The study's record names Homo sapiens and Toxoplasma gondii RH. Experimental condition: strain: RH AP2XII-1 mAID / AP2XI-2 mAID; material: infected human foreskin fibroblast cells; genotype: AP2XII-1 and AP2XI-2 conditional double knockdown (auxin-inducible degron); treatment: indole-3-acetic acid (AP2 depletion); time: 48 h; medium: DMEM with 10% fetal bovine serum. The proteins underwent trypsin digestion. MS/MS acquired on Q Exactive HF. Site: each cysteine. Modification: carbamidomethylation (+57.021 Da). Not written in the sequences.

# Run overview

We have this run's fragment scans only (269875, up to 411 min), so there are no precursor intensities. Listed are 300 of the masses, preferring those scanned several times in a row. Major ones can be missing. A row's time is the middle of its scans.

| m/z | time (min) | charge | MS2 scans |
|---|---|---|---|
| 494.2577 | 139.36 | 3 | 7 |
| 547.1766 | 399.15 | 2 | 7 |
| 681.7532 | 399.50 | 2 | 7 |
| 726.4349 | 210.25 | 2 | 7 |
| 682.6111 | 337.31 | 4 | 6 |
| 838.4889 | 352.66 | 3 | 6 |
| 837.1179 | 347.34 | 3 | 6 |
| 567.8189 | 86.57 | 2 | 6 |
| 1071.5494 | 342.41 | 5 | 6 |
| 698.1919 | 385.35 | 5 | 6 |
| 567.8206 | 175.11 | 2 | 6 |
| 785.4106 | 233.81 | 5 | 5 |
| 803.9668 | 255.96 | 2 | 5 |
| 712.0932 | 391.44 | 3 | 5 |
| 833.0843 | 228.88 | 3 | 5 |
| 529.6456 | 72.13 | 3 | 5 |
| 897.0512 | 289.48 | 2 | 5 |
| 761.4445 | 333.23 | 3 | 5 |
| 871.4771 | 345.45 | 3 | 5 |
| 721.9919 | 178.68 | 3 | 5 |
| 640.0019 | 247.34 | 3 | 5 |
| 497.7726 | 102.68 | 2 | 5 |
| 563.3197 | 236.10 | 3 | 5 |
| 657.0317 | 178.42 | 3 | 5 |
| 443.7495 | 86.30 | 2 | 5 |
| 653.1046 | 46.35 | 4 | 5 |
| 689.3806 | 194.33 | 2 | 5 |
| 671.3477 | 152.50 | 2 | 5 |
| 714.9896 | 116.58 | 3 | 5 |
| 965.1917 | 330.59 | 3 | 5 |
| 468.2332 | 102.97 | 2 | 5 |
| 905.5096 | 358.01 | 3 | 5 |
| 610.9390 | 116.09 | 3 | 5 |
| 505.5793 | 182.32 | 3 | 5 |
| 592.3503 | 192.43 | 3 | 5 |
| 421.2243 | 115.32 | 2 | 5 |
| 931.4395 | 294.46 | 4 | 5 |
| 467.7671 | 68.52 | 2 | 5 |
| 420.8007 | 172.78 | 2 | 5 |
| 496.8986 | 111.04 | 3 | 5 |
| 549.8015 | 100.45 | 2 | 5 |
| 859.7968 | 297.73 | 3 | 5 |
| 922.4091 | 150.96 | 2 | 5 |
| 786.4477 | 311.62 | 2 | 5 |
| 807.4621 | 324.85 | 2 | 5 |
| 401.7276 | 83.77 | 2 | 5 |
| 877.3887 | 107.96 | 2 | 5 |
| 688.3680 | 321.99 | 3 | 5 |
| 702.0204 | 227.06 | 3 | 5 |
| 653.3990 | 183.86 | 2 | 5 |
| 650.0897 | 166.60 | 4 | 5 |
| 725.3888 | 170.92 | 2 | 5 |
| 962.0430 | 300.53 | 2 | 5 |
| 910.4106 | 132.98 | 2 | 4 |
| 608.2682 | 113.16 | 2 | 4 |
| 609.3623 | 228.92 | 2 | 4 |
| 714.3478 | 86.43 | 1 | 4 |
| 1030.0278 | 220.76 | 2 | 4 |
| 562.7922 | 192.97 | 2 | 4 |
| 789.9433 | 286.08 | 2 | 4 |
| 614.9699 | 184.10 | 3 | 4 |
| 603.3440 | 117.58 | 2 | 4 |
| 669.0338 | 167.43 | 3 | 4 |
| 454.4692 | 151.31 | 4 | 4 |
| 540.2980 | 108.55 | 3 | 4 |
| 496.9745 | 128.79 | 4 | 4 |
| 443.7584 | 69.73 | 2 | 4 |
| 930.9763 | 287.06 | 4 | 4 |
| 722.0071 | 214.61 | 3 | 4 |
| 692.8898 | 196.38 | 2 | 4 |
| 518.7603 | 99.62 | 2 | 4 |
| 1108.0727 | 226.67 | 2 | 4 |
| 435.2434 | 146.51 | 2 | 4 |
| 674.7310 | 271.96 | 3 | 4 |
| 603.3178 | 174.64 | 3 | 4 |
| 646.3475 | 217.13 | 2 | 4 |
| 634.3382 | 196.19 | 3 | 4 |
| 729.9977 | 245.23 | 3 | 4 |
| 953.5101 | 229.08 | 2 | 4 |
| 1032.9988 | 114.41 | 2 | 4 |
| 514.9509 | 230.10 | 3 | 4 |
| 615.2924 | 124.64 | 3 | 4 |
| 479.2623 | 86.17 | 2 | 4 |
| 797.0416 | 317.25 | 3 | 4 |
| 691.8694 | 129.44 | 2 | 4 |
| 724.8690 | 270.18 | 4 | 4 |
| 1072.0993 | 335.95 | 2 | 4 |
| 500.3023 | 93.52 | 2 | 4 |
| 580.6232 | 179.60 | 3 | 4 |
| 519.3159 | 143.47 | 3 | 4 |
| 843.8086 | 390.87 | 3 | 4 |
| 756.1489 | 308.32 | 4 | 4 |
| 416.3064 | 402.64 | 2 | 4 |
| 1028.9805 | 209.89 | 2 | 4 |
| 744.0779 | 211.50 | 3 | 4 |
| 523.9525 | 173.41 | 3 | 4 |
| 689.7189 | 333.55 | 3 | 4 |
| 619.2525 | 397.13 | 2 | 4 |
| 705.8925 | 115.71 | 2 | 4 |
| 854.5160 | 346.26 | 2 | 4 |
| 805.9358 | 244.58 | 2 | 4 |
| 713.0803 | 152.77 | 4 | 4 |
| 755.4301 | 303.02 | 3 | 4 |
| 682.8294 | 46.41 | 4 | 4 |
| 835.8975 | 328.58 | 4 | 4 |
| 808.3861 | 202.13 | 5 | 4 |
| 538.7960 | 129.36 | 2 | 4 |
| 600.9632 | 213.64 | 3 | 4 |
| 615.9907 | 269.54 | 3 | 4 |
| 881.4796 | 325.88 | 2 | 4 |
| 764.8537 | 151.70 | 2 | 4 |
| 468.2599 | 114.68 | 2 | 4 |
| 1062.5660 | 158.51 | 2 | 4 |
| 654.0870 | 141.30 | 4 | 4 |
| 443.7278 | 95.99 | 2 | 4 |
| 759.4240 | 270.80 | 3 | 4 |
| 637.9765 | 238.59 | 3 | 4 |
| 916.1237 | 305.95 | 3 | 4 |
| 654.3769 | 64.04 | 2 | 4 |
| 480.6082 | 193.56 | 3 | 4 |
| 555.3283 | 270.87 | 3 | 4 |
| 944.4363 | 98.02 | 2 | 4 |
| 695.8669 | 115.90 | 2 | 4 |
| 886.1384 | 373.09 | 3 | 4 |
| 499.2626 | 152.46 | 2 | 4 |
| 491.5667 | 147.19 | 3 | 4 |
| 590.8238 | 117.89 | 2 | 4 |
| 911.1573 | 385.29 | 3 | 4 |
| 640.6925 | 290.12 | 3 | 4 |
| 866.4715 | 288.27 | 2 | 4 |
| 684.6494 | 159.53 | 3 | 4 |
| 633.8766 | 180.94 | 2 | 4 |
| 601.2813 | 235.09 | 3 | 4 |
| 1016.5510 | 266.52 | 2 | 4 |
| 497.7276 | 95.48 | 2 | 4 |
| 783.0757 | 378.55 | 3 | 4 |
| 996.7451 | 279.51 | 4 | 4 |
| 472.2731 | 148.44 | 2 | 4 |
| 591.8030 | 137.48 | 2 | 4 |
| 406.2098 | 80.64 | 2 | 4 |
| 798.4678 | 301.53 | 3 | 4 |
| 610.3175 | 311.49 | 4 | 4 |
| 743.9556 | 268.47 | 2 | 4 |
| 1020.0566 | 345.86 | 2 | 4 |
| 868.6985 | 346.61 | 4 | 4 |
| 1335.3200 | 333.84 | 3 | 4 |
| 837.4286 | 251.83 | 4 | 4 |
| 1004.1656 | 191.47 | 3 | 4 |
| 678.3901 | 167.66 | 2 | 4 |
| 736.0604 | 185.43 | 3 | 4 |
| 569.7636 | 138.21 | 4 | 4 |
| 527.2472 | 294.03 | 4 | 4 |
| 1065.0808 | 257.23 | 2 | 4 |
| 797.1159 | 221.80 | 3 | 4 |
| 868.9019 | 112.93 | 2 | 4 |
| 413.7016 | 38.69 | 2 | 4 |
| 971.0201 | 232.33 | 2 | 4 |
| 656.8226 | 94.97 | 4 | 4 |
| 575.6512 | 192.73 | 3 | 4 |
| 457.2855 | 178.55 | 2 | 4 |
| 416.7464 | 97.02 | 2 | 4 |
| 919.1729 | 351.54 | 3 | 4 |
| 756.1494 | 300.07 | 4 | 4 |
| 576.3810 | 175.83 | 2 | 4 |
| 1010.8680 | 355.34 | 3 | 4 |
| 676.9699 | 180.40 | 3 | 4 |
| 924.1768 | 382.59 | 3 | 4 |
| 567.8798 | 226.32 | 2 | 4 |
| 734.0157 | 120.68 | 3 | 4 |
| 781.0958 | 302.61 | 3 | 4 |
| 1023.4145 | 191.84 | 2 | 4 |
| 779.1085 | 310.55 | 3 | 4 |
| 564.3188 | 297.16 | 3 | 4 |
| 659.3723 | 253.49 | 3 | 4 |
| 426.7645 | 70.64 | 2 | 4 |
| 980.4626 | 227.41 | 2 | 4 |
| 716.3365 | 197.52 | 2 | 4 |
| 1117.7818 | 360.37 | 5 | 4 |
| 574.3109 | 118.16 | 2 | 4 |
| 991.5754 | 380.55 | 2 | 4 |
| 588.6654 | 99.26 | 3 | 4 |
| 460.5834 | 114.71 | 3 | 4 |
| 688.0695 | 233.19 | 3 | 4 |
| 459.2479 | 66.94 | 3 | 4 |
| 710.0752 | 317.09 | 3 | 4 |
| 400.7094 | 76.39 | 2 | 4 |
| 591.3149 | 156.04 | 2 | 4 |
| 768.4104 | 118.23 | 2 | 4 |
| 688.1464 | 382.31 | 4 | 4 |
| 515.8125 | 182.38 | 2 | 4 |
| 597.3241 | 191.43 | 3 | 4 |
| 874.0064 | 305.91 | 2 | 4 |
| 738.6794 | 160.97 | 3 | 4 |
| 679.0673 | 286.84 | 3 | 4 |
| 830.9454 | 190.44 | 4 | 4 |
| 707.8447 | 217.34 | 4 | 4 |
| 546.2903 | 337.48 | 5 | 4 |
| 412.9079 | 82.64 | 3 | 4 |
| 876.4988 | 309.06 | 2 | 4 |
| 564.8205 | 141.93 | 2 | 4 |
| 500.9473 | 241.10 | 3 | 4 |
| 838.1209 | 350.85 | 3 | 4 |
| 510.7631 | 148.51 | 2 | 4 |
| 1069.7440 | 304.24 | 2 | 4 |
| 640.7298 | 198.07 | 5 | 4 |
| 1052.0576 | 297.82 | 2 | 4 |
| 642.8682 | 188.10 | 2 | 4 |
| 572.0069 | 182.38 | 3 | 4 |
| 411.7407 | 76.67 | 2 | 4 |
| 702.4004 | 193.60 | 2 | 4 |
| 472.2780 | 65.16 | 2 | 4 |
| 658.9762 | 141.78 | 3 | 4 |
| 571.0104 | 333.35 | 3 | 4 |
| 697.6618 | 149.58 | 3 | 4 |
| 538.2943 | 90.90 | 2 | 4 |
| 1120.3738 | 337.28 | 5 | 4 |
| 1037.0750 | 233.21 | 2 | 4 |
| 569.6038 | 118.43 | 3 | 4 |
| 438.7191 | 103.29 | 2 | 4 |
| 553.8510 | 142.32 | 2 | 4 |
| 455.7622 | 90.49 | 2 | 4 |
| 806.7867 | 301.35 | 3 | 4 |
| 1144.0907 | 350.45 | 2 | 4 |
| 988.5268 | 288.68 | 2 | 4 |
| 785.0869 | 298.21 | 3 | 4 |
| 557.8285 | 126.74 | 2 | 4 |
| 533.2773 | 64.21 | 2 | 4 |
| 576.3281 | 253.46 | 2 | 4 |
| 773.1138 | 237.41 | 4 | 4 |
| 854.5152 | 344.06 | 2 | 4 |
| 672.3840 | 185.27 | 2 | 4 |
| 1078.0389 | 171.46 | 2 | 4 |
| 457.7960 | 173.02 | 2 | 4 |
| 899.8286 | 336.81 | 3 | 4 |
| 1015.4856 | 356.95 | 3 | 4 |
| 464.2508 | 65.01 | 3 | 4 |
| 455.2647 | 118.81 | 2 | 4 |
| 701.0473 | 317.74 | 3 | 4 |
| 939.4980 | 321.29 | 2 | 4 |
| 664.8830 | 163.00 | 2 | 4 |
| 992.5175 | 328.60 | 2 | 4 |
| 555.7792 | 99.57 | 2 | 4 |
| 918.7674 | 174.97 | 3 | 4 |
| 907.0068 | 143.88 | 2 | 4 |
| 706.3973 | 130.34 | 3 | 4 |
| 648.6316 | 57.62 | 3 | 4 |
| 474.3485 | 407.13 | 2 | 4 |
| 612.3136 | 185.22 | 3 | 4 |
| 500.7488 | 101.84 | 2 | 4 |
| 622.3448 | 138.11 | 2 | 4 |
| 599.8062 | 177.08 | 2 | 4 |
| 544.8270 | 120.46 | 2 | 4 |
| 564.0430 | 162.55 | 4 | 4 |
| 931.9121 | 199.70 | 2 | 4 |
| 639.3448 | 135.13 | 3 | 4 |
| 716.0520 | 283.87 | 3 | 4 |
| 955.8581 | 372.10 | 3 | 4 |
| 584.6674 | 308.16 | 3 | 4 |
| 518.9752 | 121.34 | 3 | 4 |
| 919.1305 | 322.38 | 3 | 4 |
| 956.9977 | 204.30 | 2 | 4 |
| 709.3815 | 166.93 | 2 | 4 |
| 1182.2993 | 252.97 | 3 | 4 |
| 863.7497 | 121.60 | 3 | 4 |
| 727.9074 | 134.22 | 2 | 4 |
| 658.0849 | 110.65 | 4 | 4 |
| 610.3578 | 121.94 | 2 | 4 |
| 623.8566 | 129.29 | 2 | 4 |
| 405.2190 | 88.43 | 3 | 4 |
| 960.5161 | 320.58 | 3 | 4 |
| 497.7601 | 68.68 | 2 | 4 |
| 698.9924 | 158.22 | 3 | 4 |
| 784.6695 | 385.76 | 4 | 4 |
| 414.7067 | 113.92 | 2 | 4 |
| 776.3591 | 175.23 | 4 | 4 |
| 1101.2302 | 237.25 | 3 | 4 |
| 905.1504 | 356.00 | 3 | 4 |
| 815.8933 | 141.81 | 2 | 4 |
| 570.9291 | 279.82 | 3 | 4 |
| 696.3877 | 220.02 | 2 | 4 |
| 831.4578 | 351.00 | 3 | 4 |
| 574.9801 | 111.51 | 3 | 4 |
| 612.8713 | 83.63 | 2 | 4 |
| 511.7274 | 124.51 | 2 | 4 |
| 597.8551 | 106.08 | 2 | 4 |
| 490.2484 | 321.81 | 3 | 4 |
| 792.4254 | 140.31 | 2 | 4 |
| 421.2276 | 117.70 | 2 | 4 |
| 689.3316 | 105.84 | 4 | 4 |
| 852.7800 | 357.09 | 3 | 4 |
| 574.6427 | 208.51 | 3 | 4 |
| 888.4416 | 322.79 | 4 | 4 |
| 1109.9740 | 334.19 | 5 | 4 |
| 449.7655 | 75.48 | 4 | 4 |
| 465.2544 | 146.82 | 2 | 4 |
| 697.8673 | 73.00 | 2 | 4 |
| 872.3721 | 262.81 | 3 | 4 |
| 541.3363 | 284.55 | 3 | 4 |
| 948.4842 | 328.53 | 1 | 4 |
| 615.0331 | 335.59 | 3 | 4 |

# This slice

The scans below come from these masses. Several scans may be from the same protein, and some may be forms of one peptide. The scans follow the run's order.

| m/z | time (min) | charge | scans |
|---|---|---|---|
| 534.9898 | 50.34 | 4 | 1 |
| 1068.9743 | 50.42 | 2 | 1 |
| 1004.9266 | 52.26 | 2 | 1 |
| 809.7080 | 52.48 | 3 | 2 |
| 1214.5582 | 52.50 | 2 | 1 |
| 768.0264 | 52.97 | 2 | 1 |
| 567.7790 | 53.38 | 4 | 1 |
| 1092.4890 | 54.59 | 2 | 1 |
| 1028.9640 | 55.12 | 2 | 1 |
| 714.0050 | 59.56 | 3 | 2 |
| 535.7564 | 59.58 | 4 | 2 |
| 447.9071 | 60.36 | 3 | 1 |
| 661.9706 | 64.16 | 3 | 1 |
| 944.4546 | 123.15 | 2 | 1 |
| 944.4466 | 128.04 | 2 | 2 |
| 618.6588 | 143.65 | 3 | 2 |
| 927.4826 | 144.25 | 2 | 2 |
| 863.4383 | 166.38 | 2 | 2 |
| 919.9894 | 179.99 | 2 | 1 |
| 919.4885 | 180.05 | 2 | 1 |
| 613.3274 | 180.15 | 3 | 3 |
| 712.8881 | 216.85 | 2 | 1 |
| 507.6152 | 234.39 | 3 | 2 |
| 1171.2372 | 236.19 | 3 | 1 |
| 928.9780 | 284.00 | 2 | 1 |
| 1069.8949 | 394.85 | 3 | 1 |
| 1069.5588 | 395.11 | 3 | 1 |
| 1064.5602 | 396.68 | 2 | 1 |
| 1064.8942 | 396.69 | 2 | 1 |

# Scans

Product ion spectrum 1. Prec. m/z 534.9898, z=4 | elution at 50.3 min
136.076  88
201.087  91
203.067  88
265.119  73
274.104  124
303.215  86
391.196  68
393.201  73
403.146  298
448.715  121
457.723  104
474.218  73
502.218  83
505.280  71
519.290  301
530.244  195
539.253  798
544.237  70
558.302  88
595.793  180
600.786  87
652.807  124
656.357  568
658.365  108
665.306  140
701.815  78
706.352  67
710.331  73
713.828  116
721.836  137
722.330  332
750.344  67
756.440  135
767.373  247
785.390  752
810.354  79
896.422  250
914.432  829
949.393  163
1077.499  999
Plausible peptides:
1. SDAEVTDDNIYEEHTDRK	very high
Source protein: Dense granule protein 7 (GRA7, O00933, Toxoplasma gondii)
Assignments: 303.215 y2; 519.290 y4; 656.357 y5; 785.390 y6; 393.201 y6 2+; 914.432 y7; 457.723 y7 2+; 1077.499 y8; 539.253 y8 2+; 595.793 y9 2+; 652.807 y10 2+; 710.331 y11 2+; 203.067 b2; 274.104 b3; 403.146 b4; 502.218 b5; 767.373 y6-H2O; 896.422 y7-H2O; 448.715 y7-H2O 2+; 530.244 y8-H2O 2+; 701.815 y11-NH3 2+; 474.218 a5; 201.087 AE internal; 391.196 NIY internal; 136.076 immonium Y

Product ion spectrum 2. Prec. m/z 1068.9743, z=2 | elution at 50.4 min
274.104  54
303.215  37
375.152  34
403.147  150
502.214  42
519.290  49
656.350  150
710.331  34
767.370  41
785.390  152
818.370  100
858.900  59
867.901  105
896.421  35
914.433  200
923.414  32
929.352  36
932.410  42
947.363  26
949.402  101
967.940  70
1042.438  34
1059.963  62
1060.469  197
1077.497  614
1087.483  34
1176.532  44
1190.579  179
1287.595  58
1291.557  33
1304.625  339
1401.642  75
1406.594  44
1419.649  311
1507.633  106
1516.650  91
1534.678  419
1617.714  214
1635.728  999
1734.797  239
The same neutral mass as scan 1, in a different charge state and at about the same time. Recurring here: scan 1's b5, y2, y4, y5, y6, y7, y8 and y11 2+.
Plausible peptides:
1. SDAEVTDDNIYEEHTDRK	very high
Source protein: Dense granule protein 7 (GRA7, O00933, Toxoplasma gondii)
Assignments: 303.215 y2; 519.290 y4; 656.350 y5; 785.390 y6; 914.433 y7; 1077.497 y8; 1190.579 y9; 1304.625 y10; 1419.649 y11; 710.331 y11 2+; 1534.678 y12; 1635.728 y13; 818.370 y13 2+; 1734.797 y14; 867.901 y14 2+; 967.940 y16 2+; 274.104 b3; 403.147 b4; 502.214 b5; 947.363 b9; 896.421 y7-H2O; 1287.595 y10-NH3; 1401.642 y11-H2O; 1617.714 y13-H2O; 858.900 y14-H2O 2+; 923.414 y15-H2O 2+; 929.352 b9-H2O; 1042.438 b10-H2O; 375.152 a4; 1059.963 parent-H2O 2+

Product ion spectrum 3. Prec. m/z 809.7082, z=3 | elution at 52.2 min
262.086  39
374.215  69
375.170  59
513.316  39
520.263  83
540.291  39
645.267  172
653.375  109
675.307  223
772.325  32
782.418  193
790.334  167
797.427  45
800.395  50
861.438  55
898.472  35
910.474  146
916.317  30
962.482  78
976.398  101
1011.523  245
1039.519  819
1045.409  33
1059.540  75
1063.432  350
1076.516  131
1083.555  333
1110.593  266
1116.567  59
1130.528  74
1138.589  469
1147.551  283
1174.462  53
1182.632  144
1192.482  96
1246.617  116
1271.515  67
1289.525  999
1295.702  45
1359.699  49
Plausible peptides:
1. SRQPALEQEVPESGEDGEDARQ	very high
Source protein: Dense granule protein 7 (GRA7, O00933, Toxoplasma gondii)
Assignments: 374.215 y3; 675.307 y6; 790.334 y7; 976.398 y9; 1063.432 y10; 1192.482 y11; 1289.525 y12; 645.267 y12 2+; 540.291 b5; 653.375 b6; 782.418 b7; 910.474 b8; 1039.519 b9; 520.263 b9 2+; 1138.589 b10; 772.325 y7-H2O; 1174.462 y11-H2O; 1271.515 y12-H2O; 1011.523 a9; 1110.593 a10

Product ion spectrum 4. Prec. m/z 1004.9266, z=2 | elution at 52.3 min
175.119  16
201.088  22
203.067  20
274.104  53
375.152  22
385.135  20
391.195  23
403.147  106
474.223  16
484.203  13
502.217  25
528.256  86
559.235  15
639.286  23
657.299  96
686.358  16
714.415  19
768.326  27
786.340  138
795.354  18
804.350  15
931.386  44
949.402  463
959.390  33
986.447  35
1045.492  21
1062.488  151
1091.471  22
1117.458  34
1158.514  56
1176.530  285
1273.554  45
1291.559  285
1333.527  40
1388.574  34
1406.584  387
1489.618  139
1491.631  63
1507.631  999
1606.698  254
Against scan 1, this peptide measures about 128.09 Da lighter. Recurring here: that scan's b2, b3, b4 and b5. Moved by the same mass: scan 1's y2 to 175.119 (y1 here), y4 to 391.195 (y3 here), y5 to 528.256 (y4 here), y6 to 657.299 (y5 here), y7 to 786.340 (y6 here).
Plausible peptides:
1. SDAEVTDDNIYEEHTDR	very high
Source protein: Dense granule protein 7 (GRA7, O00933, Toxoplasma gondii)
Assignments: 175.119 y1; 391.195 y3; 528.256 y4; 657.299 y5; 786.340 y6; 949.402 y7; 1062.488 y8; 1176.530 y9; 1291.559 y10; 1406.584 y11; 1507.631 y12; 1606.698 y13; 203.067 b2; 274.104 b3; 403.147 b4; 502.217 b5; 639.286 y5-H2O; 768.326 y6-H2O; 931.386 y7-H2O; 1158.514 y9-H2O; 1273.554 y10-H2O; 1388.574 y11-H2O; 1489.618 y12-H2O; 385.135 b4-H2O; 484.203 b5-H2O; 375.152 a4; 474.223 a5; 201.088 AE internal

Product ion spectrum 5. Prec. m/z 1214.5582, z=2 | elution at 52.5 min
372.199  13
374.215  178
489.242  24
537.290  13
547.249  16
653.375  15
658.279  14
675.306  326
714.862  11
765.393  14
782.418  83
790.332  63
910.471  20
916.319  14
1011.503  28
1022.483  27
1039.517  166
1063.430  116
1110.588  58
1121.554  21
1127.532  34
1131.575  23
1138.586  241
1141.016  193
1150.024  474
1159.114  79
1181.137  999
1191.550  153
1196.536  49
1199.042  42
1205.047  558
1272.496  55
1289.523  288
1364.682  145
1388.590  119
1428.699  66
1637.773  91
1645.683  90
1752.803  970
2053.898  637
Plausible peptides:
1. SRQPALEQEVPESGEDGEDARQ as its M+1 isotope	very high
Source protein: Dense granule protein 7 (GRA7, O00933, Toxoplasma gondii)
Assignments: 374.215 y3; 489.242 y4; 675.306 y6; 790.332 y7; 1063.430 y10; 1289.523 y12; 1388.590 y13; 1645.683 y15; 372.199 b3; 653.375 b6; 782.418 b7; 910.471 b8; 1039.517 b9; 1138.586 b10; 1364.682 b12; 1637.773 b15; 1752.803 b16; 2053.898 b19; 1141.016 b21 2+; 658.279 y6-NH3; 1272.496 y12-NH3; 765.393 b7-NH3; 1022.483 b9-NH3; 1121.554 b10-NH3; 1110.588 a10; 1205.047 parent-H2O 2+

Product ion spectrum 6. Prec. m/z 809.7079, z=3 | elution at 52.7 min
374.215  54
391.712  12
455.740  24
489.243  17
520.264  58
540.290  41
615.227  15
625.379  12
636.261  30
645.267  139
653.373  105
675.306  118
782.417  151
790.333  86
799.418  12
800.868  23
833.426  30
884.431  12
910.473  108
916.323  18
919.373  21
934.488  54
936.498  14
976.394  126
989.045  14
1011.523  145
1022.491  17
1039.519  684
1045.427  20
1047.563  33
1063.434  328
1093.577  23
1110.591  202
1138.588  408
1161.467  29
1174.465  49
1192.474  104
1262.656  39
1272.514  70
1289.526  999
Same precursor as scan 3. Shared peaks include that scan's y3, y6, y7, y9, y10, y11, y12 and y12 2+.
Plausible peptides:
1. SRQPALEQEVPESGEDGEDARQ	very high
Source protein: Dense granule protein 7 (GRA7, O00933, Toxoplasma gondii)
Assignments: 374.215 y3; 489.243 y4; 675.306 y6; 790.333 y7; 919.373 y8; 976.394 y9; 1063.434 y10; 1192.474 y11; 1289.526 y12; 645.267 y12 2+; 540.290 b5; 653.373 b6; 782.417 b7; 391.712 b7 2+; 910.473 b8; 455.740 b8 2+; 1039.519 b9; 520.264 b9 2+; 1138.588 b10; 1045.427 y10-H2O; 1174.465 y11-H2O; 636.261 y12-H2O 2+; 1022.491 b9-NH3; 625.379 a6; 1011.523 a9; 1110.591 a10; 615.227 PESGED internal

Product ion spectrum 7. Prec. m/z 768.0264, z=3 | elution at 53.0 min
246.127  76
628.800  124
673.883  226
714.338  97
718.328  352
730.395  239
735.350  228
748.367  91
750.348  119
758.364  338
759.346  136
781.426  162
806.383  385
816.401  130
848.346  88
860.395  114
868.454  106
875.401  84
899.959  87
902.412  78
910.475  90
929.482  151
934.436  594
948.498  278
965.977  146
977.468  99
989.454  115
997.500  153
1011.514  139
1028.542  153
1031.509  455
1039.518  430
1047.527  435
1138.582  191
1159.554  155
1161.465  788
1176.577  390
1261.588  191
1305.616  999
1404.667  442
Plausible peptides:
1. SRQPALEQEVPESGEDGEDAR as its M+3 isotope	low
Source protein: Dense granule protein 7 (GRA7, O00933, Toxoplasma gondii), if the peptide is right
Assignments: 848.346 y8; 1161.465 y11; 910.475 b8; 1039.518 b9; 1138.582 b10

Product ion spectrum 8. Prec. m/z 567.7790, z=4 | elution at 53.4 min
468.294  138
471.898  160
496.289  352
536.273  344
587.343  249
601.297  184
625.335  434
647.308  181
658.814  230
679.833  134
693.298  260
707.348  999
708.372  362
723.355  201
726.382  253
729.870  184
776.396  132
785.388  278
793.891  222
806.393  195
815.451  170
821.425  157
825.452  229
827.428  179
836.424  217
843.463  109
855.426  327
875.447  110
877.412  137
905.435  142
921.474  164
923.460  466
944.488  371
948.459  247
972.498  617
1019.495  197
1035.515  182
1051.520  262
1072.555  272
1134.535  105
Plausible peptides:
1. REPLETEPDEQEEVHFRK	very high
Source protein: Dense granule protein 7 (GRA7, O00933, Toxoplasma gondii)
Assignments: 587.343 y4; 815.451 y6; 944.488 y7; 1072.555 y8; 601.297 y9 2+; 658.814 y10 2+; 707.348 y11 2+; 471.898 y11 3+; 496.289 b4; 625.335 b5; 726.382 b6; 855.426 b7; 708.372 b6-H2O; 468.294 a4; 827.428 a7

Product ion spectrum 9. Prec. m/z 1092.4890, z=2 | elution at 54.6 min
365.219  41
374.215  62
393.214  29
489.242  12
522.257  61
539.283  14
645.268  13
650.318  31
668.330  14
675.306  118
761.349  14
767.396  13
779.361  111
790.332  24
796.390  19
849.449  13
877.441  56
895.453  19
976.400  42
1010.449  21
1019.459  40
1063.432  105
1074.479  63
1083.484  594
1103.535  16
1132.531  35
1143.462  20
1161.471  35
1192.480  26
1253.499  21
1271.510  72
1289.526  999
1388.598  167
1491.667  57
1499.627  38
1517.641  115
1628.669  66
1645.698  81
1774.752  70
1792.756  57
Against scan 6, this peptide measures about 243.14 Da lighter. Shared peaks include that scan's y4, y6, y7, y9, y10, y11, y12 and y12 2+. Moved by the same mass: scan 6's b7 to 539.283 (b5 here), b9 to 796.390 (b7 here), b10 to 895.453 (b8 here).
Plausible peptides:
1. QPALEQEVPESGEDGEDARQ	very high
Source protein: Dense granule protein 7 (GRA7, O00933, Toxoplasma gondii)
Assignments: 374.215 y3; 489.242 y4; 675.306 y6; 790.332 y7; 976.400 y9; 1063.432 y10; 1192.480 y11; 1289.526 y12; 645.268 y12 2+; 1388.598 y13; 1517.641 y14; 1645.698 y15; 1774.752 y16; 539.283 b5; 796.390 b7; 895.453 b8; 1019.459 b19 2+; 1271.510 y12-H2O; 1499.627 y14-H2O; 1628.669 y15-NH3; 393.214 b4-NH3; 522.257 b5-NH3; 650.318 b6-NH3; 779.361 b7-NH3; 877.441 b8-H2O; 1103.535 b10-H2O; 1491.667 b14-H2O; 1792.756 b17-H2O; 1010.449 b19-H2O 2+; 1083.484 parent-H2O 2+; 668.330 PALEQE internal

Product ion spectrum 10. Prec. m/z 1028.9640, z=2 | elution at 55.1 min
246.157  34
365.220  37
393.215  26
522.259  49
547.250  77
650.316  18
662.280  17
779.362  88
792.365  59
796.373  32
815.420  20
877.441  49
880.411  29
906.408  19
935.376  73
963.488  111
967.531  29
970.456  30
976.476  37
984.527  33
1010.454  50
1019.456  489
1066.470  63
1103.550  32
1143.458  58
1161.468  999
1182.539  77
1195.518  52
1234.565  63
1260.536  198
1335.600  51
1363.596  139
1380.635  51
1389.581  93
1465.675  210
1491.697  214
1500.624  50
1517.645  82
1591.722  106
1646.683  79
Plausible peptides:
1. QPALEQEVPESGEDGEDAR as its M+1 isotope	very high
Source protein: Dense granule protein 7 (GRA7, O00933, Toxoplasma gondii)
Assignments: 246.157 y2; 547.250 y5; 662.280 y6; 935.376 y9; 1161.468 y11; 1260.536 y12; 1389.581 y13; 1517.645 y14; 1646.683 y15; 1143.458 y11-H2O; 1500.624 y14-NH3; 393.215 b4-NH3; 522.259 b5-NH3; 650.316 b6-NH3; 779.362 b7-NH3; 877.441 b8-H2O; 1103.550 b10-H2O; 1019.456 parent-H2O 2+

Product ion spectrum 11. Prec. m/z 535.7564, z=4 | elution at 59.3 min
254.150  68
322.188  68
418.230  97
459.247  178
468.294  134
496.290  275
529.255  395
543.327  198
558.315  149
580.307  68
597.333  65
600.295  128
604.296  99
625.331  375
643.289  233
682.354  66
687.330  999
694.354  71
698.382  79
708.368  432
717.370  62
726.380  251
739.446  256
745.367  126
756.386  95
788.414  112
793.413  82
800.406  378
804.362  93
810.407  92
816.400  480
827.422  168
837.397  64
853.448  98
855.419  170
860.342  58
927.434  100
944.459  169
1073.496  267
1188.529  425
Relative to scan 8, this peptide measures about 128.09 Da lighter. Shared peaks include scan 8's b4, b5, b6 and b7. Moved by the same mass, divided by the ion's charge: that scan's y4 to 459.247 (y3 here), y7 to 816.400 (y6 here), y8 to 944.459 (y7 here), y11 2+ to 643.289 (y10 2+ here).
Plausible peptides:
1. REPLETEPDEQEEVHFR	very high
Source protein: Dense granule protein 7 (GRA7, O00933, Toxoplasma gondii)
Assignments: 322.188 y2; 459.247 y3; 558.315 y4; 816.400 y6; 944.459 y7; 1073.496 y8; 1188.529 y9; 643.289 y10 2+; 496.290 b4; 625.331 b5; 726.380 b6; 855.419 b7; 927.434 y7-NH3; 708.368 b6-H2O; 468.294 a4; 597.333 a5; 698.382 a6; 827.422 a7

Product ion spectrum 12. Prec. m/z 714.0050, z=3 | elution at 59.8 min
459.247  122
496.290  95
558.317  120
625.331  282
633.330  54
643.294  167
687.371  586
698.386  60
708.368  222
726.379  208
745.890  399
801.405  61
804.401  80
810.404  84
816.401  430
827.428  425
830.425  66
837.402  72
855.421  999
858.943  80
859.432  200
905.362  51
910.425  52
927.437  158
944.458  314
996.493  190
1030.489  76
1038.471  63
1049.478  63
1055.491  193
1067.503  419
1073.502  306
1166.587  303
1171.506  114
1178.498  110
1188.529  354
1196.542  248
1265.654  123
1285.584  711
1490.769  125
Same neutral mass as scan 11, in a different charge state and at about the same time. The peaks in common include scan 11's b7, y3, y4, y6, y7, y8, y9 and y10 2+.
Plausible peptides:
1. REPLETEPDEQEEVHFR	very high
Source protein: Dense granule protein 7 (GRA7, O00933, Toxoplasma gondii)
Assignments: 459.247 y3; 558.317 y4; 816.401 y6; 944.458 y7; 1073.502 y8; 1188.529 y9; 1285.584 y10; 643.294 y10 2+; 496.290 b4; 625.331 b5; 726.379 b6; 855.421 b7; 1067.503 b9; 1196.542 b10; 927.437 y7-NH3; 1055.491 y8-H2O; 1171.506 y9-NH3; 708.368 b6-H2O; 698.386 a6; 827.428 a7

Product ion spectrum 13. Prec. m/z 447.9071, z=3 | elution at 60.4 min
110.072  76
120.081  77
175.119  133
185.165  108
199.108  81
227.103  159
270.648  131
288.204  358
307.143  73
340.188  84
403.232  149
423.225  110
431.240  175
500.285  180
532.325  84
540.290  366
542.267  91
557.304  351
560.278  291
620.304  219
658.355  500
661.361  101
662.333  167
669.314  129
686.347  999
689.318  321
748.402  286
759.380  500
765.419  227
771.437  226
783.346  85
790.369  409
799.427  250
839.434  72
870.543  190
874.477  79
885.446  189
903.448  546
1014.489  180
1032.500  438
Plausible peptides:
1. LVPELTEEQQR	very high
Source protein: Dense granule protein 7 (GRA7, O00933, Toxoplasma gondii)
Assignments: 175.119 y1; 431.240 y3; 560.278 y4; 689.318 y5; 790.369 y6; 903.448 y7; 1032.500 y8; 542.267 y4-H2O; 885.446 y7-H2O; 1014.489 y8-H2O; 185.165 a2; 340.188 PEL internal

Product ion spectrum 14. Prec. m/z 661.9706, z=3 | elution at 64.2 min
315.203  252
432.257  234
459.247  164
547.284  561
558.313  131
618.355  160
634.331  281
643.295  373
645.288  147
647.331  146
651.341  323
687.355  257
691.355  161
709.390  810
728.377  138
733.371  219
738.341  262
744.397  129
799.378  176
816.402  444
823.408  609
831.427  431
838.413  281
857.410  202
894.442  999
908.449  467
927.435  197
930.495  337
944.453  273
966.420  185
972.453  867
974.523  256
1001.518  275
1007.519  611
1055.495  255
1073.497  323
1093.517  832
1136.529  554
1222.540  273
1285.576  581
Relative to scan 12, the neutral mass is about 156.10 Da lighter. Recurring here: that scan's y3, y4, y6, y7, y8, y10 and y10 2+.
Plausible peptides:
1. EPLETEPDEQEEVHFR	high
Source protein: Dense granule protein 7 (GRA7, O00933, Toxoplasma gondii)
Assignments: 459.247 y3; 558.313 y4; 687.355 y5; 816.402 y6; 944.453 y7; 1073.497 y8; 1285.576 y10; 643.295 y10 2+; 799.378 y6-NH3; 927.435 y7-NH3; 1055.495 y8-H2O

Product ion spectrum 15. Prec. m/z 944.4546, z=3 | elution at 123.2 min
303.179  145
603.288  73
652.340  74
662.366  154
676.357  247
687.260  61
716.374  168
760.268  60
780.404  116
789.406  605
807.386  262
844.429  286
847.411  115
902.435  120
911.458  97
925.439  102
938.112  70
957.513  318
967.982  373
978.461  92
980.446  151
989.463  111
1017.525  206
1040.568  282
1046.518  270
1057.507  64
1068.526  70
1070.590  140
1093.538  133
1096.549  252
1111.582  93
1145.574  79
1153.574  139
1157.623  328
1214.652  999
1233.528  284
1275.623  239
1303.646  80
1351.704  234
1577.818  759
Plausible peptides:
1. QFSCNGTVIEDPEHGSIIQLQGDQR as its M+3 isotope	very high
Source protein: Putative translation initiation factor SUI1 (BN1205_033460, B6KN23, Toxoplasma gondii)
Assignments: 303.179 y2; 603.288 y5; 716.374 y6; 844.429 y7; 957.513 y8; 1070.590 y9; 1157.623 y10; 1214.652 y11; 1351.704 y12; 676.357 y12 2+; 1577.818 y14; 789.406 y14 2+; 967.982 y17 2+; 1017.525 y18 2+; 1096.549 y20 2+; 1153.574 y21 2+; 780.404 y14-H2O 2+; 902.435 y16-H2O 2+; 989.463 b9-H2O; 1233.528 b11-H2O

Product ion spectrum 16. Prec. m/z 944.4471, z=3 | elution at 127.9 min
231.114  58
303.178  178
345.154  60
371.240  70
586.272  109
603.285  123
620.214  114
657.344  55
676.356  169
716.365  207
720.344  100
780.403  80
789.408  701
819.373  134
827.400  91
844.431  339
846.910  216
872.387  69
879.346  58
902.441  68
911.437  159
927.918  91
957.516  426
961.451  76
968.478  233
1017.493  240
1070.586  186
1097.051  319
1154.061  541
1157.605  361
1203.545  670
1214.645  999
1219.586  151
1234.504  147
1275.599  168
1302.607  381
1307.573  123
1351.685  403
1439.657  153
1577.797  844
Plausible peptides:
1. QFSCN(+0.98)GTVIEDPEHGSIIQLQGDQR as its M+2 isotope	high
Source protein: Putative translation initiation factor SUI1 (BN1205_033460, B6KN23, Toxoplasma gondii)
Assignments: 303.178 y2; 603.285 y5; 716.365 y6; 844.431 y7; 957.516 y8; 1070.586 y9; 1157.605 y10; 1214.645 y11; 1351.685 y12; 676.356 y12 2+; 1577.797 y14; 789.408 y14 2+; 846.910 y15 2+; 911.437 y16 2+; 1154.061 y21 2+; 827.400 y7-NH3; 780.403 y14-H2O 2+; 902.441 y16-H2O 2+; 345.154 b3-H2O; 620.214 b5-H2O; 1234.504 b11-H2O; 927.918 b17-H2O 2+

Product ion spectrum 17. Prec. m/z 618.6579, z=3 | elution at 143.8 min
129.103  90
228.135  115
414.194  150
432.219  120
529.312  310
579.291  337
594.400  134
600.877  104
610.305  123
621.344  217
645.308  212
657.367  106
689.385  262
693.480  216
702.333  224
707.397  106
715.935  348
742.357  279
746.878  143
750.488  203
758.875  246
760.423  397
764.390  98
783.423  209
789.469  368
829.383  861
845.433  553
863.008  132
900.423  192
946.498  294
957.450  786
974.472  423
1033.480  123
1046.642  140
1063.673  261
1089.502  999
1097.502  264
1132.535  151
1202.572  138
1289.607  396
Plausible peptides:
1. KLALPAVGM(+15.99)GASYFAADR	high
Source protein: Dense granule protein 7 (GRA7, O00933, Toxoplasma gondii)
Assignments: 432.219 y4; 579.291 y5; 742.357 y6; 829.383 y7; 900.423 y8; 957.450 y9; 594.400 b6; 750.488 b8; 1097.502 y11-CH4SO
Likely co-fragmented peptide: GVALLNSLDEGMQPEKR, 3+, precursor 619.66. Ions: 228.135 b3; 529.312 y4; 657.367 y5; 845.433 y7; 974.472 y8; 1089.502 y9

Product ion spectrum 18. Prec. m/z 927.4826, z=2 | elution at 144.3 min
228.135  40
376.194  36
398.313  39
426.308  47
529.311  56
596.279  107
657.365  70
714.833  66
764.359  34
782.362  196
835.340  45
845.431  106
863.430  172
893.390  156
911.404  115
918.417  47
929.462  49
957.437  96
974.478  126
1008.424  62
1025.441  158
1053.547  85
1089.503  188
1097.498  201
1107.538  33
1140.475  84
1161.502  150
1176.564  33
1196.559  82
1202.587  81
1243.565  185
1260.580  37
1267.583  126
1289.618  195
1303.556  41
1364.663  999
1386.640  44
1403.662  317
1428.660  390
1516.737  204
Plausible peptides:
1. KLALPAVGM(+15.99)GASYFAADR	high
Source protein: Dense granule protein 7 (GRA7, O00933, Toxoplasma gondii)
Assignments: 957.437 y9; 1161.502 y11; 1260.580 y12; 1428.660 y14; 714.833 y14 2+; 863.430 y17 2+; 426.308 b4; 1097.498 y11-CH4SO; 1364.663 y14-CH4SO; 398.313 a4; 228.135 AVG internal

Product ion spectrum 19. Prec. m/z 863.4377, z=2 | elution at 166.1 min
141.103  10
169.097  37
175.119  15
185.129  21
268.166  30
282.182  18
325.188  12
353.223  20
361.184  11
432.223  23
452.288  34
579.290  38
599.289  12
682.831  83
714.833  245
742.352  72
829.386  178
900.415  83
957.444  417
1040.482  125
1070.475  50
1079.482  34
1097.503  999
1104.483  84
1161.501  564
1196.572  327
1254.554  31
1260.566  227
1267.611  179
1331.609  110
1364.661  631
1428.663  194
Compared with scan 18, this peptide measures about 128.09 Da lighter. Shared peaks include scan 18's y9, y11, y12, y14 and y14 2+.
Plausible peptides:
1. LALPAVGM(+15.99)GASYFAADR	very high
Source protein: Dense granule protein 7 (GRA7, O00933, Toxoplasma gondii)
Assignments: 175.119 y1; 361.184 y3; 432.223 y4; 579.290 y5; 742.352 y6; 829.386 y7; 900.415 y8; 957.444 y9; 1104.483 y10; 1161.501 y11; 1260.566 y12; 1331.609 y13; 1428.663 y14; 714.833 y14 2+; 185.129 b2; 1040.482 y10-CH4SO; 1097.503 y11-CH4SO; 1196.572 y12-CH4SO; 1267.611 y13-CH4SO; 1364.661 y14-CH4SO; 682.831 y14-CH4SO 2+; 141.103 PA-CO internal; 169.097 PA internal; 268.166 PAV internal; 282.182 ALP internal; 325.188 PAVG internal

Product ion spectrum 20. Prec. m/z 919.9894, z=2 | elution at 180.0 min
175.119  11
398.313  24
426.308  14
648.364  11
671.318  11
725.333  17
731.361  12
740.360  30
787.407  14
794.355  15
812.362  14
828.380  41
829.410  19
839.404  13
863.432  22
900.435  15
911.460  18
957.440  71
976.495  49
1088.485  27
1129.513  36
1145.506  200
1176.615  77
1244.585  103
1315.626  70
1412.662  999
Plausible peptides:
1. KLALPAVGMGASYFAADR as its M+1 isotope	high
Source protein: Dense granule protein 7 (GRA7, O00933, Toxoplasma gondii)
Assignments: 175.119 y1; 957.440 y9; 1088.485 y10; 1145.506 y11; 1244.585 y12; 1315.626 y13; 1412.662 y14; 426.308 b4; 725.333 y6-NH3; 812.362 y7-NH3; 398.313 a4

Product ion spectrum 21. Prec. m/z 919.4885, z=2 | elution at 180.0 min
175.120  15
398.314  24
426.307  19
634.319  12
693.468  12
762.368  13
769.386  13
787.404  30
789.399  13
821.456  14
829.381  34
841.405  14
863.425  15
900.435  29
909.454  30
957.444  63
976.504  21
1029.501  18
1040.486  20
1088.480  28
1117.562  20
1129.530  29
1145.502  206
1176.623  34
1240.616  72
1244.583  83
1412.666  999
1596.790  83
Relative to scan 18, this peptide measures about 15.99 Da lighter. Recurring here: that scan's b4 and y9. Shifted by that mass: scan 18's y11 to 1145.502, y12 to 1244.583, y14 to 1412.666.
Plausible peptides:
1. KLALPAVGMGASYFAADR	very high
Source protein: Dense granule protein 7 (GRA7, O00933, Toxoplasma gondii)
Assignments: 175.120 y1; 829.381 y7; 900.435 y8; 957.444 y9; 1088.480 y10; 1145.502 y11; 1244.583 y12; 1412.666 y14; 1596.790 y16; 426.307 b4; 693.468 b7; 398.314 a4

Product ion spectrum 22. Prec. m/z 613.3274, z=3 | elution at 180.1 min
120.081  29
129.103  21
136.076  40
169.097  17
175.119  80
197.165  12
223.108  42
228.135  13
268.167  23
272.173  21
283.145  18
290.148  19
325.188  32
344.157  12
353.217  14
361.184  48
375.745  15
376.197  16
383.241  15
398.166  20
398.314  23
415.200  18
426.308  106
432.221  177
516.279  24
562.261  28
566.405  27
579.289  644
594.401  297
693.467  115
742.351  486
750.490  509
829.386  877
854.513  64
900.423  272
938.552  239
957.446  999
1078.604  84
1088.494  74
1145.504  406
Same neutral mass as scan 21, at another charge and at about the same time. Recurring here: that scan's b4, b7, y1, y7, y8, y9, y10 and y11.
Plausible peptides:
1. KLALPAVGMGASYFAADR	very high
Source protein: Dense granule protein 7 (GRA7, O00933, Toxoplasma gondii)
Assignments: 175.119 y1; 290.148 y2; 361.184 y3; 432.221 y4; 579.289 y5; 742.351 y6; 829.386 y7; 415.200 y7 2+; 900.423 y8; 957.446 y9; 1088.494 y10; 1145.504 y11; 426.308 b4; 594.401 b6; 693.467 b7; 750.490 b8; 375.745 b8 2+; 938.552 b10; 344.157 y3-NH3; 562.261 y5-NH3; 1078.604 b12-H2O; 398.314 a4; 566.405 a6; 169.097 PA internal; 228.135 AVG internal; 268.167 PAV internal; 325.188 PAVG internal; 353.217 ALPA internal; 120.081 immonium F; 136.076 immonium Y

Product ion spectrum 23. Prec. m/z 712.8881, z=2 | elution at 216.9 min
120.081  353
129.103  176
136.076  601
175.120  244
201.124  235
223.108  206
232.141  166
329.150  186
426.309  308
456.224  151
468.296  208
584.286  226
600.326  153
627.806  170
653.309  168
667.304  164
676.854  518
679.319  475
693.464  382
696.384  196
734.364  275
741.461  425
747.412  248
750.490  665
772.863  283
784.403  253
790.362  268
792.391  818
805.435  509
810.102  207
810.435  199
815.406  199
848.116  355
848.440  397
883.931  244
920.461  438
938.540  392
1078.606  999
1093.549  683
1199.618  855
Relative to scan 22, the neutral mass is about 413.20 Da lighter. Shared peaks include that scan's b4, b7 and b8. Moved by the same mass: that scan's y6 to 329.150 (y2 here).
Plausible peptides:
1. KLALPAVGMGASYF	high
Source protein: Dense granule protein 7 (GRA7, O00933, Toxoplasma gondii)
Assignments: 329.150 y2; 426.309 b4; 693.464 b7; 750.490 b8; 1078.606 b12-H2O; 120.081 immonium F; 136.076 immonium Y

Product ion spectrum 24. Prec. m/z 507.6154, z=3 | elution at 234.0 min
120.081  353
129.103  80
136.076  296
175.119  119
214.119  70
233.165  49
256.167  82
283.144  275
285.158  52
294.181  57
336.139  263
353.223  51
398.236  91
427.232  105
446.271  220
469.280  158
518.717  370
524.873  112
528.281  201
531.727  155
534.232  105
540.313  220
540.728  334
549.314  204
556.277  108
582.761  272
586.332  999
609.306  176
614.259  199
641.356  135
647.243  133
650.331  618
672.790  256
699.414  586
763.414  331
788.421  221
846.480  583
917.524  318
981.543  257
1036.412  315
Plausible peptides:
1. AALAAAAAFLGM(+15.99)GLTR	moderate
2. AALAAAAAFLGM(+15.99)GITR	very low
Source protein: Dense granule protein 7 (GRA7, O00933, Toxoplasma gondii)
Assignments (top candidate): 175.119 y1; 446.271 y4; 650.331 y6; 763.414 y7; 256.167 b3; 398.236 b5; 469.280 b6; 540.313 b7; 586.332 y6-CH4SO; 699.414 y7-CH4SO; 846.480 y8-CH4SO; 917.524 y9-CH4SO; 214.119 AAA internal; 285.158 AAAA internal; 120.081 immonium F

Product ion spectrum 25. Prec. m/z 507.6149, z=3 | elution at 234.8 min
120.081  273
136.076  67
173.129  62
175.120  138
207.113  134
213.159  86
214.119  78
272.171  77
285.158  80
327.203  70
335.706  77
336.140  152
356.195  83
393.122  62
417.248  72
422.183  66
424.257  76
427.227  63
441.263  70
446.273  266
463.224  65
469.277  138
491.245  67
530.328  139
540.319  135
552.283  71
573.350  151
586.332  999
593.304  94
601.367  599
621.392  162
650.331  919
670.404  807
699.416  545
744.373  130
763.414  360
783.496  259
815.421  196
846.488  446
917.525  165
Plausible peptides:
1. AALAAAAAFLGM(+15.99)GLTR	low
2. AALAAAAAFLGM(+15.99)GITR	very low
Source protein: Dense granule protein 7 (GRA7, O00933, Toxoplasma gondii)
Assignments (top candidate): 175.120 y1; 446.273 y4; 593.304 y5; 650.331 y6; 763.414 y7; 327.203 b4; 469.277 b6; 540.319 b7; 586.332 y6-CH4SO; 699.416 y7-CH4SO; 846.488 y8-CH4SO; 917.525 y9-CH4SO; 214.119 AAA internal; 285.158 AAAA internal; 120.081 immonium F

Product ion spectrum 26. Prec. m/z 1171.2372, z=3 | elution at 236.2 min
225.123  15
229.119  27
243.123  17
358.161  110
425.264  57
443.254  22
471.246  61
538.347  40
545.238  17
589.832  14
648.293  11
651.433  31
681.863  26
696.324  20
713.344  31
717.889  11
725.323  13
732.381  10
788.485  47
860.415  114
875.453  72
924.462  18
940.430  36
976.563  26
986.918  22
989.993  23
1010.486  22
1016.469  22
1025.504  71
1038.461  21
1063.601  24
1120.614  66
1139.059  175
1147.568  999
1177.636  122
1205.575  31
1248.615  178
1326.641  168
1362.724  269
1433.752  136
Plausible peptides:
1. (+42.01)-SLDIQNFGVSDPFANDTSQAGGAGGSSTHLIHIR	very high
Source protein: Putative translation initiation factor SUI1 (BN1205_033460, B6KN23, Toxoplasma gondii)
Assignments: 425.264 y3; 538.347 y4; 651.433 y5; 788.485 y6; 976.563 y8; 1063.601 y9; 1120.614 y10; 1177.636 y11; 1362.724 y14; 681.863 y14 2+; 1433.752 y15; 875.453 y18 2+; 989.993 y20 2+; 1025.504 y21 2+; 1147.568 y23 2+; 1248.615 y25 2+; 1326.641 y27 2+; 358.161 b3; 471.246 b4; 713.344 b6; 860.415 b7; 924.462 y19-NH3 2+; 1139.059 y23-NH3 2+; 225.123 b2-H2O; 696.324 b6-NH3; 443.254 a4; 229.119 LD internal; 545.238 PFAND internal

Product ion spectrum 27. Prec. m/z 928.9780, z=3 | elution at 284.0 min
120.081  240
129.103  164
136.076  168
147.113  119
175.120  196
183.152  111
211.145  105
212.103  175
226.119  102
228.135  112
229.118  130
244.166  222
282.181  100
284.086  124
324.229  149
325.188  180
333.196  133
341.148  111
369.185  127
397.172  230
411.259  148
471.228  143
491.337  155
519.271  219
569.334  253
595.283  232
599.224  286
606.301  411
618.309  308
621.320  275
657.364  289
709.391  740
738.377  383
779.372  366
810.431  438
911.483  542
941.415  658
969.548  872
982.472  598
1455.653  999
Plausible peptides: unidentified

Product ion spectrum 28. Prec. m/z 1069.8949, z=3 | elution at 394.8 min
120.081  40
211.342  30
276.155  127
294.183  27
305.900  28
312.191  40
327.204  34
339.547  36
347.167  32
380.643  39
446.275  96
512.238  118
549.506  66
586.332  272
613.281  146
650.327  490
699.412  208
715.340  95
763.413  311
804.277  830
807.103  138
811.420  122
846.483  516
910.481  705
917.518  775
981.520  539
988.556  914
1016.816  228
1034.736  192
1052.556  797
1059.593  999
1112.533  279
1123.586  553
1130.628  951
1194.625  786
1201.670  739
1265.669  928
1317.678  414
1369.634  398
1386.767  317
Plausible peptides:
1. GDEPLTTGQNVGTVLGFAALAAAAAFLGM(+15.99)GLTR as its M+1 isotope	high
Source protein: Dense granule protein 7 (GRA7, O00933, Toxoplasma gondii)
Assignments: 446.275 y4; 650.327 y6; 763.413 y7; 910.481 y8; 981.520 y9; 1052.556 y10; 1123.586 y11; 1194.625 y12; 1265.669 y13; 512.238 b5; 613.281 b6; 1112.533 b11; 1369.634 b14; 586.332 y6-CH4SO; 699.412 y7-CH4SO; 846.483 y8-CH4SO; 917.518 y9-CH4SO; 988.556 y10-CH4SO; 1059.593 y11-CH4SO; 1130.628 y12-CH4SO; 1201.670 y13-CH4SO; 294.183 PLT-H2O internal; 312.191 PLT internal; 327.204 AALA internal; 120.081 immonium F

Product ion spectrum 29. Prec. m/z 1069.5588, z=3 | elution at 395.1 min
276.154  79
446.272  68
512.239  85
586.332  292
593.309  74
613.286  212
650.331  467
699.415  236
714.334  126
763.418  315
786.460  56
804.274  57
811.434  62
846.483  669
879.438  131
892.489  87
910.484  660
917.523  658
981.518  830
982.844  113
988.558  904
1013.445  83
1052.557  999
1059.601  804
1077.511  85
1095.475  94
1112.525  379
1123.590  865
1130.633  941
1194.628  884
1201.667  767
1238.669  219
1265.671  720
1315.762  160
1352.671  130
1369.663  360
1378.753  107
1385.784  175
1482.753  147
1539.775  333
Plausible peptides:
1. GDEPLTTGQNVGTVLGFAALAAAAAFLGM(+15.99)GLTR	very high
Source protein: Dense granule protein 7 (GRA7, O00933, Toxoplasma gondii)
Assignments: 446.272 y4; 593.309 y5; 650.331 y6; 763.418 y7; 910.484 y8; 981.518 y9; 1052.557 y10; 1123.590 y11; 1194.628 y12; 1265.671 y13; 1378.753 y14; 512.239 b5; 613.286 b6; 714.334 b7; 1013.445 b10; 1112.525 b11; 1369.663 b14; 1482.753 b15; 1539.775 b16; 586.332 y6-CH4SO; 699.415 y7-CH4SO; 846.483 y8-CH4SO; 917.523 y9-CH4SO; 988.558 y10-CH4SO; 1059.601 y11-CH4SO; 1130.633 y12-CH4SO; 1201.667 y13-CH4SO; 1385.784 y15-CH4SO; 1238.669 y26-NH3 2+

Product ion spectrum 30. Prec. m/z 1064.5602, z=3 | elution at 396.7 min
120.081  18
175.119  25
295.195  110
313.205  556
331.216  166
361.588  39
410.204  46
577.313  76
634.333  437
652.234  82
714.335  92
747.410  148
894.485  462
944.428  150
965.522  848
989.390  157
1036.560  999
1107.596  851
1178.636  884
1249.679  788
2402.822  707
Plausible peptides:
1. GDEPLTTGQNVGTVLGFAALAAAAAFLGMGLTR as its M+1 isotope	high
2. GDEPLTTGQN(+0.98)VGTVLGFAALAAAAAFLGMGLTR	very low
Source protein: Dense granule protein 7 (GRA7, O00933, Toxoplasma gondii)
Assignments (top candidate): 175.119 y1; 577.313 y5; 634.333 y6; 747.410 y7; 894.485 y8; 965.522 y9; 1036.560 y10; 1107.596 y11; 1178.636 y12; 1249.679 y13; 714.335 b7; 120.081 immonium F

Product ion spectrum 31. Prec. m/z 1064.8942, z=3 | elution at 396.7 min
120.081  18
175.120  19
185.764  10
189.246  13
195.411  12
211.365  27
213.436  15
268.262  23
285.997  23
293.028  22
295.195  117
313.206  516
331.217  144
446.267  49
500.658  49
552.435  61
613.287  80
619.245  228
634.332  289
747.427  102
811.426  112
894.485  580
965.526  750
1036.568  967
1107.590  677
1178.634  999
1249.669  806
Plausible peptides:
1. GDEPLTTGQNVGTVLGFAALAAAAAFLGMGLTR as its M+2 isotope	moderate
2. GDEPLTTGQN(+0.98)VGTVLGFAALAAAAAFLGMGLTR as its M+1 isotope	very low
Source protein: Dense granule protein 7 (GRA7, O00933, Toxoplasma gondii)
Assignments (top candidate): 175.120 y1; 446.267 y4; 634.332 y6; 747.427 y7; 894.485 y8; 965.526 y9; 1036.568 y10; 1107.590 y11; 1178.634 y12; 1249.669 y13; 613.287 b6; 120.081 immonium F

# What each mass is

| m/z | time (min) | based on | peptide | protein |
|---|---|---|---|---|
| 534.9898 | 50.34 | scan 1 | SDAEVTDDNIYEEHTDRK | GRA7 |
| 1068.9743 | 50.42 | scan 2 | SDAEVTDDNIYEEHTDRK | GRA7 |
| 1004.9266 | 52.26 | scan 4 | SDAEVTDDNIYEEHTDR | GRA7 |
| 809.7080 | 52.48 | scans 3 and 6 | SRQPALEQEVPESGEDGEDARQ | GRA7 |
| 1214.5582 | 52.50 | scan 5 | SRQPALEQEVPESGEDGEDARQ as its M+1 isotope | GRA7 |
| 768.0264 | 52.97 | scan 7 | SRQPALEQEVPESGEDGEDAR as its M+3 isotope (uncertain) | GRA7, if the peptide is right |
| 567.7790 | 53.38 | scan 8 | REPLETEPDEQEEVHFRK | GRA7 |
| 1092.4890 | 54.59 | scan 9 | QPALEQEVPESGEDGEDARQ | GRA7 |
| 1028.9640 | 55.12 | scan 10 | QPALEQEVPESGEDGEDAR as its M+1 isotope | GRA7 |
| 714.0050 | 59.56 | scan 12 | REPLETEPDEQEEVHFR | GRA7 |
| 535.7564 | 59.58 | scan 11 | REPLETEPDEQEEVHFR | GRA7 |
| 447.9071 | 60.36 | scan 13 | LVPELTEEQQR | GRA7 |
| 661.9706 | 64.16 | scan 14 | EPLETEPDEQEEVHFR | GRA7 |
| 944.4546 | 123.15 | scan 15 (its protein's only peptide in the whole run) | QFSCNGTVIEDPEHGSIIQLQGDQR as its M+3 isotope | Putative translation initiation factor SUI1 (B6KN23) (rests on one peptide) |
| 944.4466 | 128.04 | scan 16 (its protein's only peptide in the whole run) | QFSCN(+0.98)GTVIEDPEHGSIIQLQGDQR as its M+2 isotope | Putative translation initiation factor SUI1 (B6KN23) (rests on one peptide) |
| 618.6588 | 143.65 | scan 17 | KLALPAVGM(+15.99)GASYFAADR | GRA7 |
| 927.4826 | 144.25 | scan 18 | KLALPAVGM(+15.99)GASYFAADR | GRA7 |
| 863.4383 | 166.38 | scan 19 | LALPAVGM(+15.99)GASYFAADR | GRA7 |
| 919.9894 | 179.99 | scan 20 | KLALPAVGMGASYFAADR as its M+1 isotope | GRA7 |
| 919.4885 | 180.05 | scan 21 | KLALPAVGMGASYFAADR | GRA7 |
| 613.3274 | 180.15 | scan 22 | KLALPAVGMGASYFAADR | GRA7 |
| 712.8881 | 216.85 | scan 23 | KLALPAVGMGASYF | GRA7 |
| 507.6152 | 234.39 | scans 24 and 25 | AALAAAAAFLGM(+15.99)GLTR (I or L uncertain) | GRA7 |
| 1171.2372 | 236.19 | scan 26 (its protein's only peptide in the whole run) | (+42.01)-SLDIQNFGVSDPFANDTSQAGGAGGSSTHLIHIR | Putative translation initiation factor SUI1 (B6KN23) (rests on one peptide) |
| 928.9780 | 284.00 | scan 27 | unknown | - |
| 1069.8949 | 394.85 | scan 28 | GDEPLTTGQNVGTVLGFAALAAAAAFLGM(+15.99)GLTR as its M+1 isotope | GRA7 |
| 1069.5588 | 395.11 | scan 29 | GDEPLTTGQNVGTVLGFAALAAAAAFLGM(+15.99)GLTR | GRA7 |
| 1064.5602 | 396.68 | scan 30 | GDEPLTTGQNVGTVLGFAALAAAAAFLGMGLTR as its M+1 isotope | GRA7 |
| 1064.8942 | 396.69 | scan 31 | GDEPLTTGQNVGTVLGFAALAAAAAFLGMGLTR as its M+2 isotope (uncertain) | GRA7 |

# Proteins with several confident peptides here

- Scans 1, 2, 3, 4, 5, 6, 8, 9, 10, 11, 12, 13, 14, 17, 18, 19, 20, 21, 22, 23, 24, 25, 28, 29, 30 and 31: 14 peptides of Dense granule protein 7 (GRA7, O00933, Toxoplasma gondii). These scans cover residues 85-102, 107-124, 142-203 and 215-236 of its 236 residues. Scan 7 may belong here too.
- Scans 15, 16 and 26: 2 peptides of Putative translation initiation factor SUI1 (BN1205_033460, B6KN23, Toxoplasma gondii). These scans cover residues 2-35 and 67-91 of its 114 residues.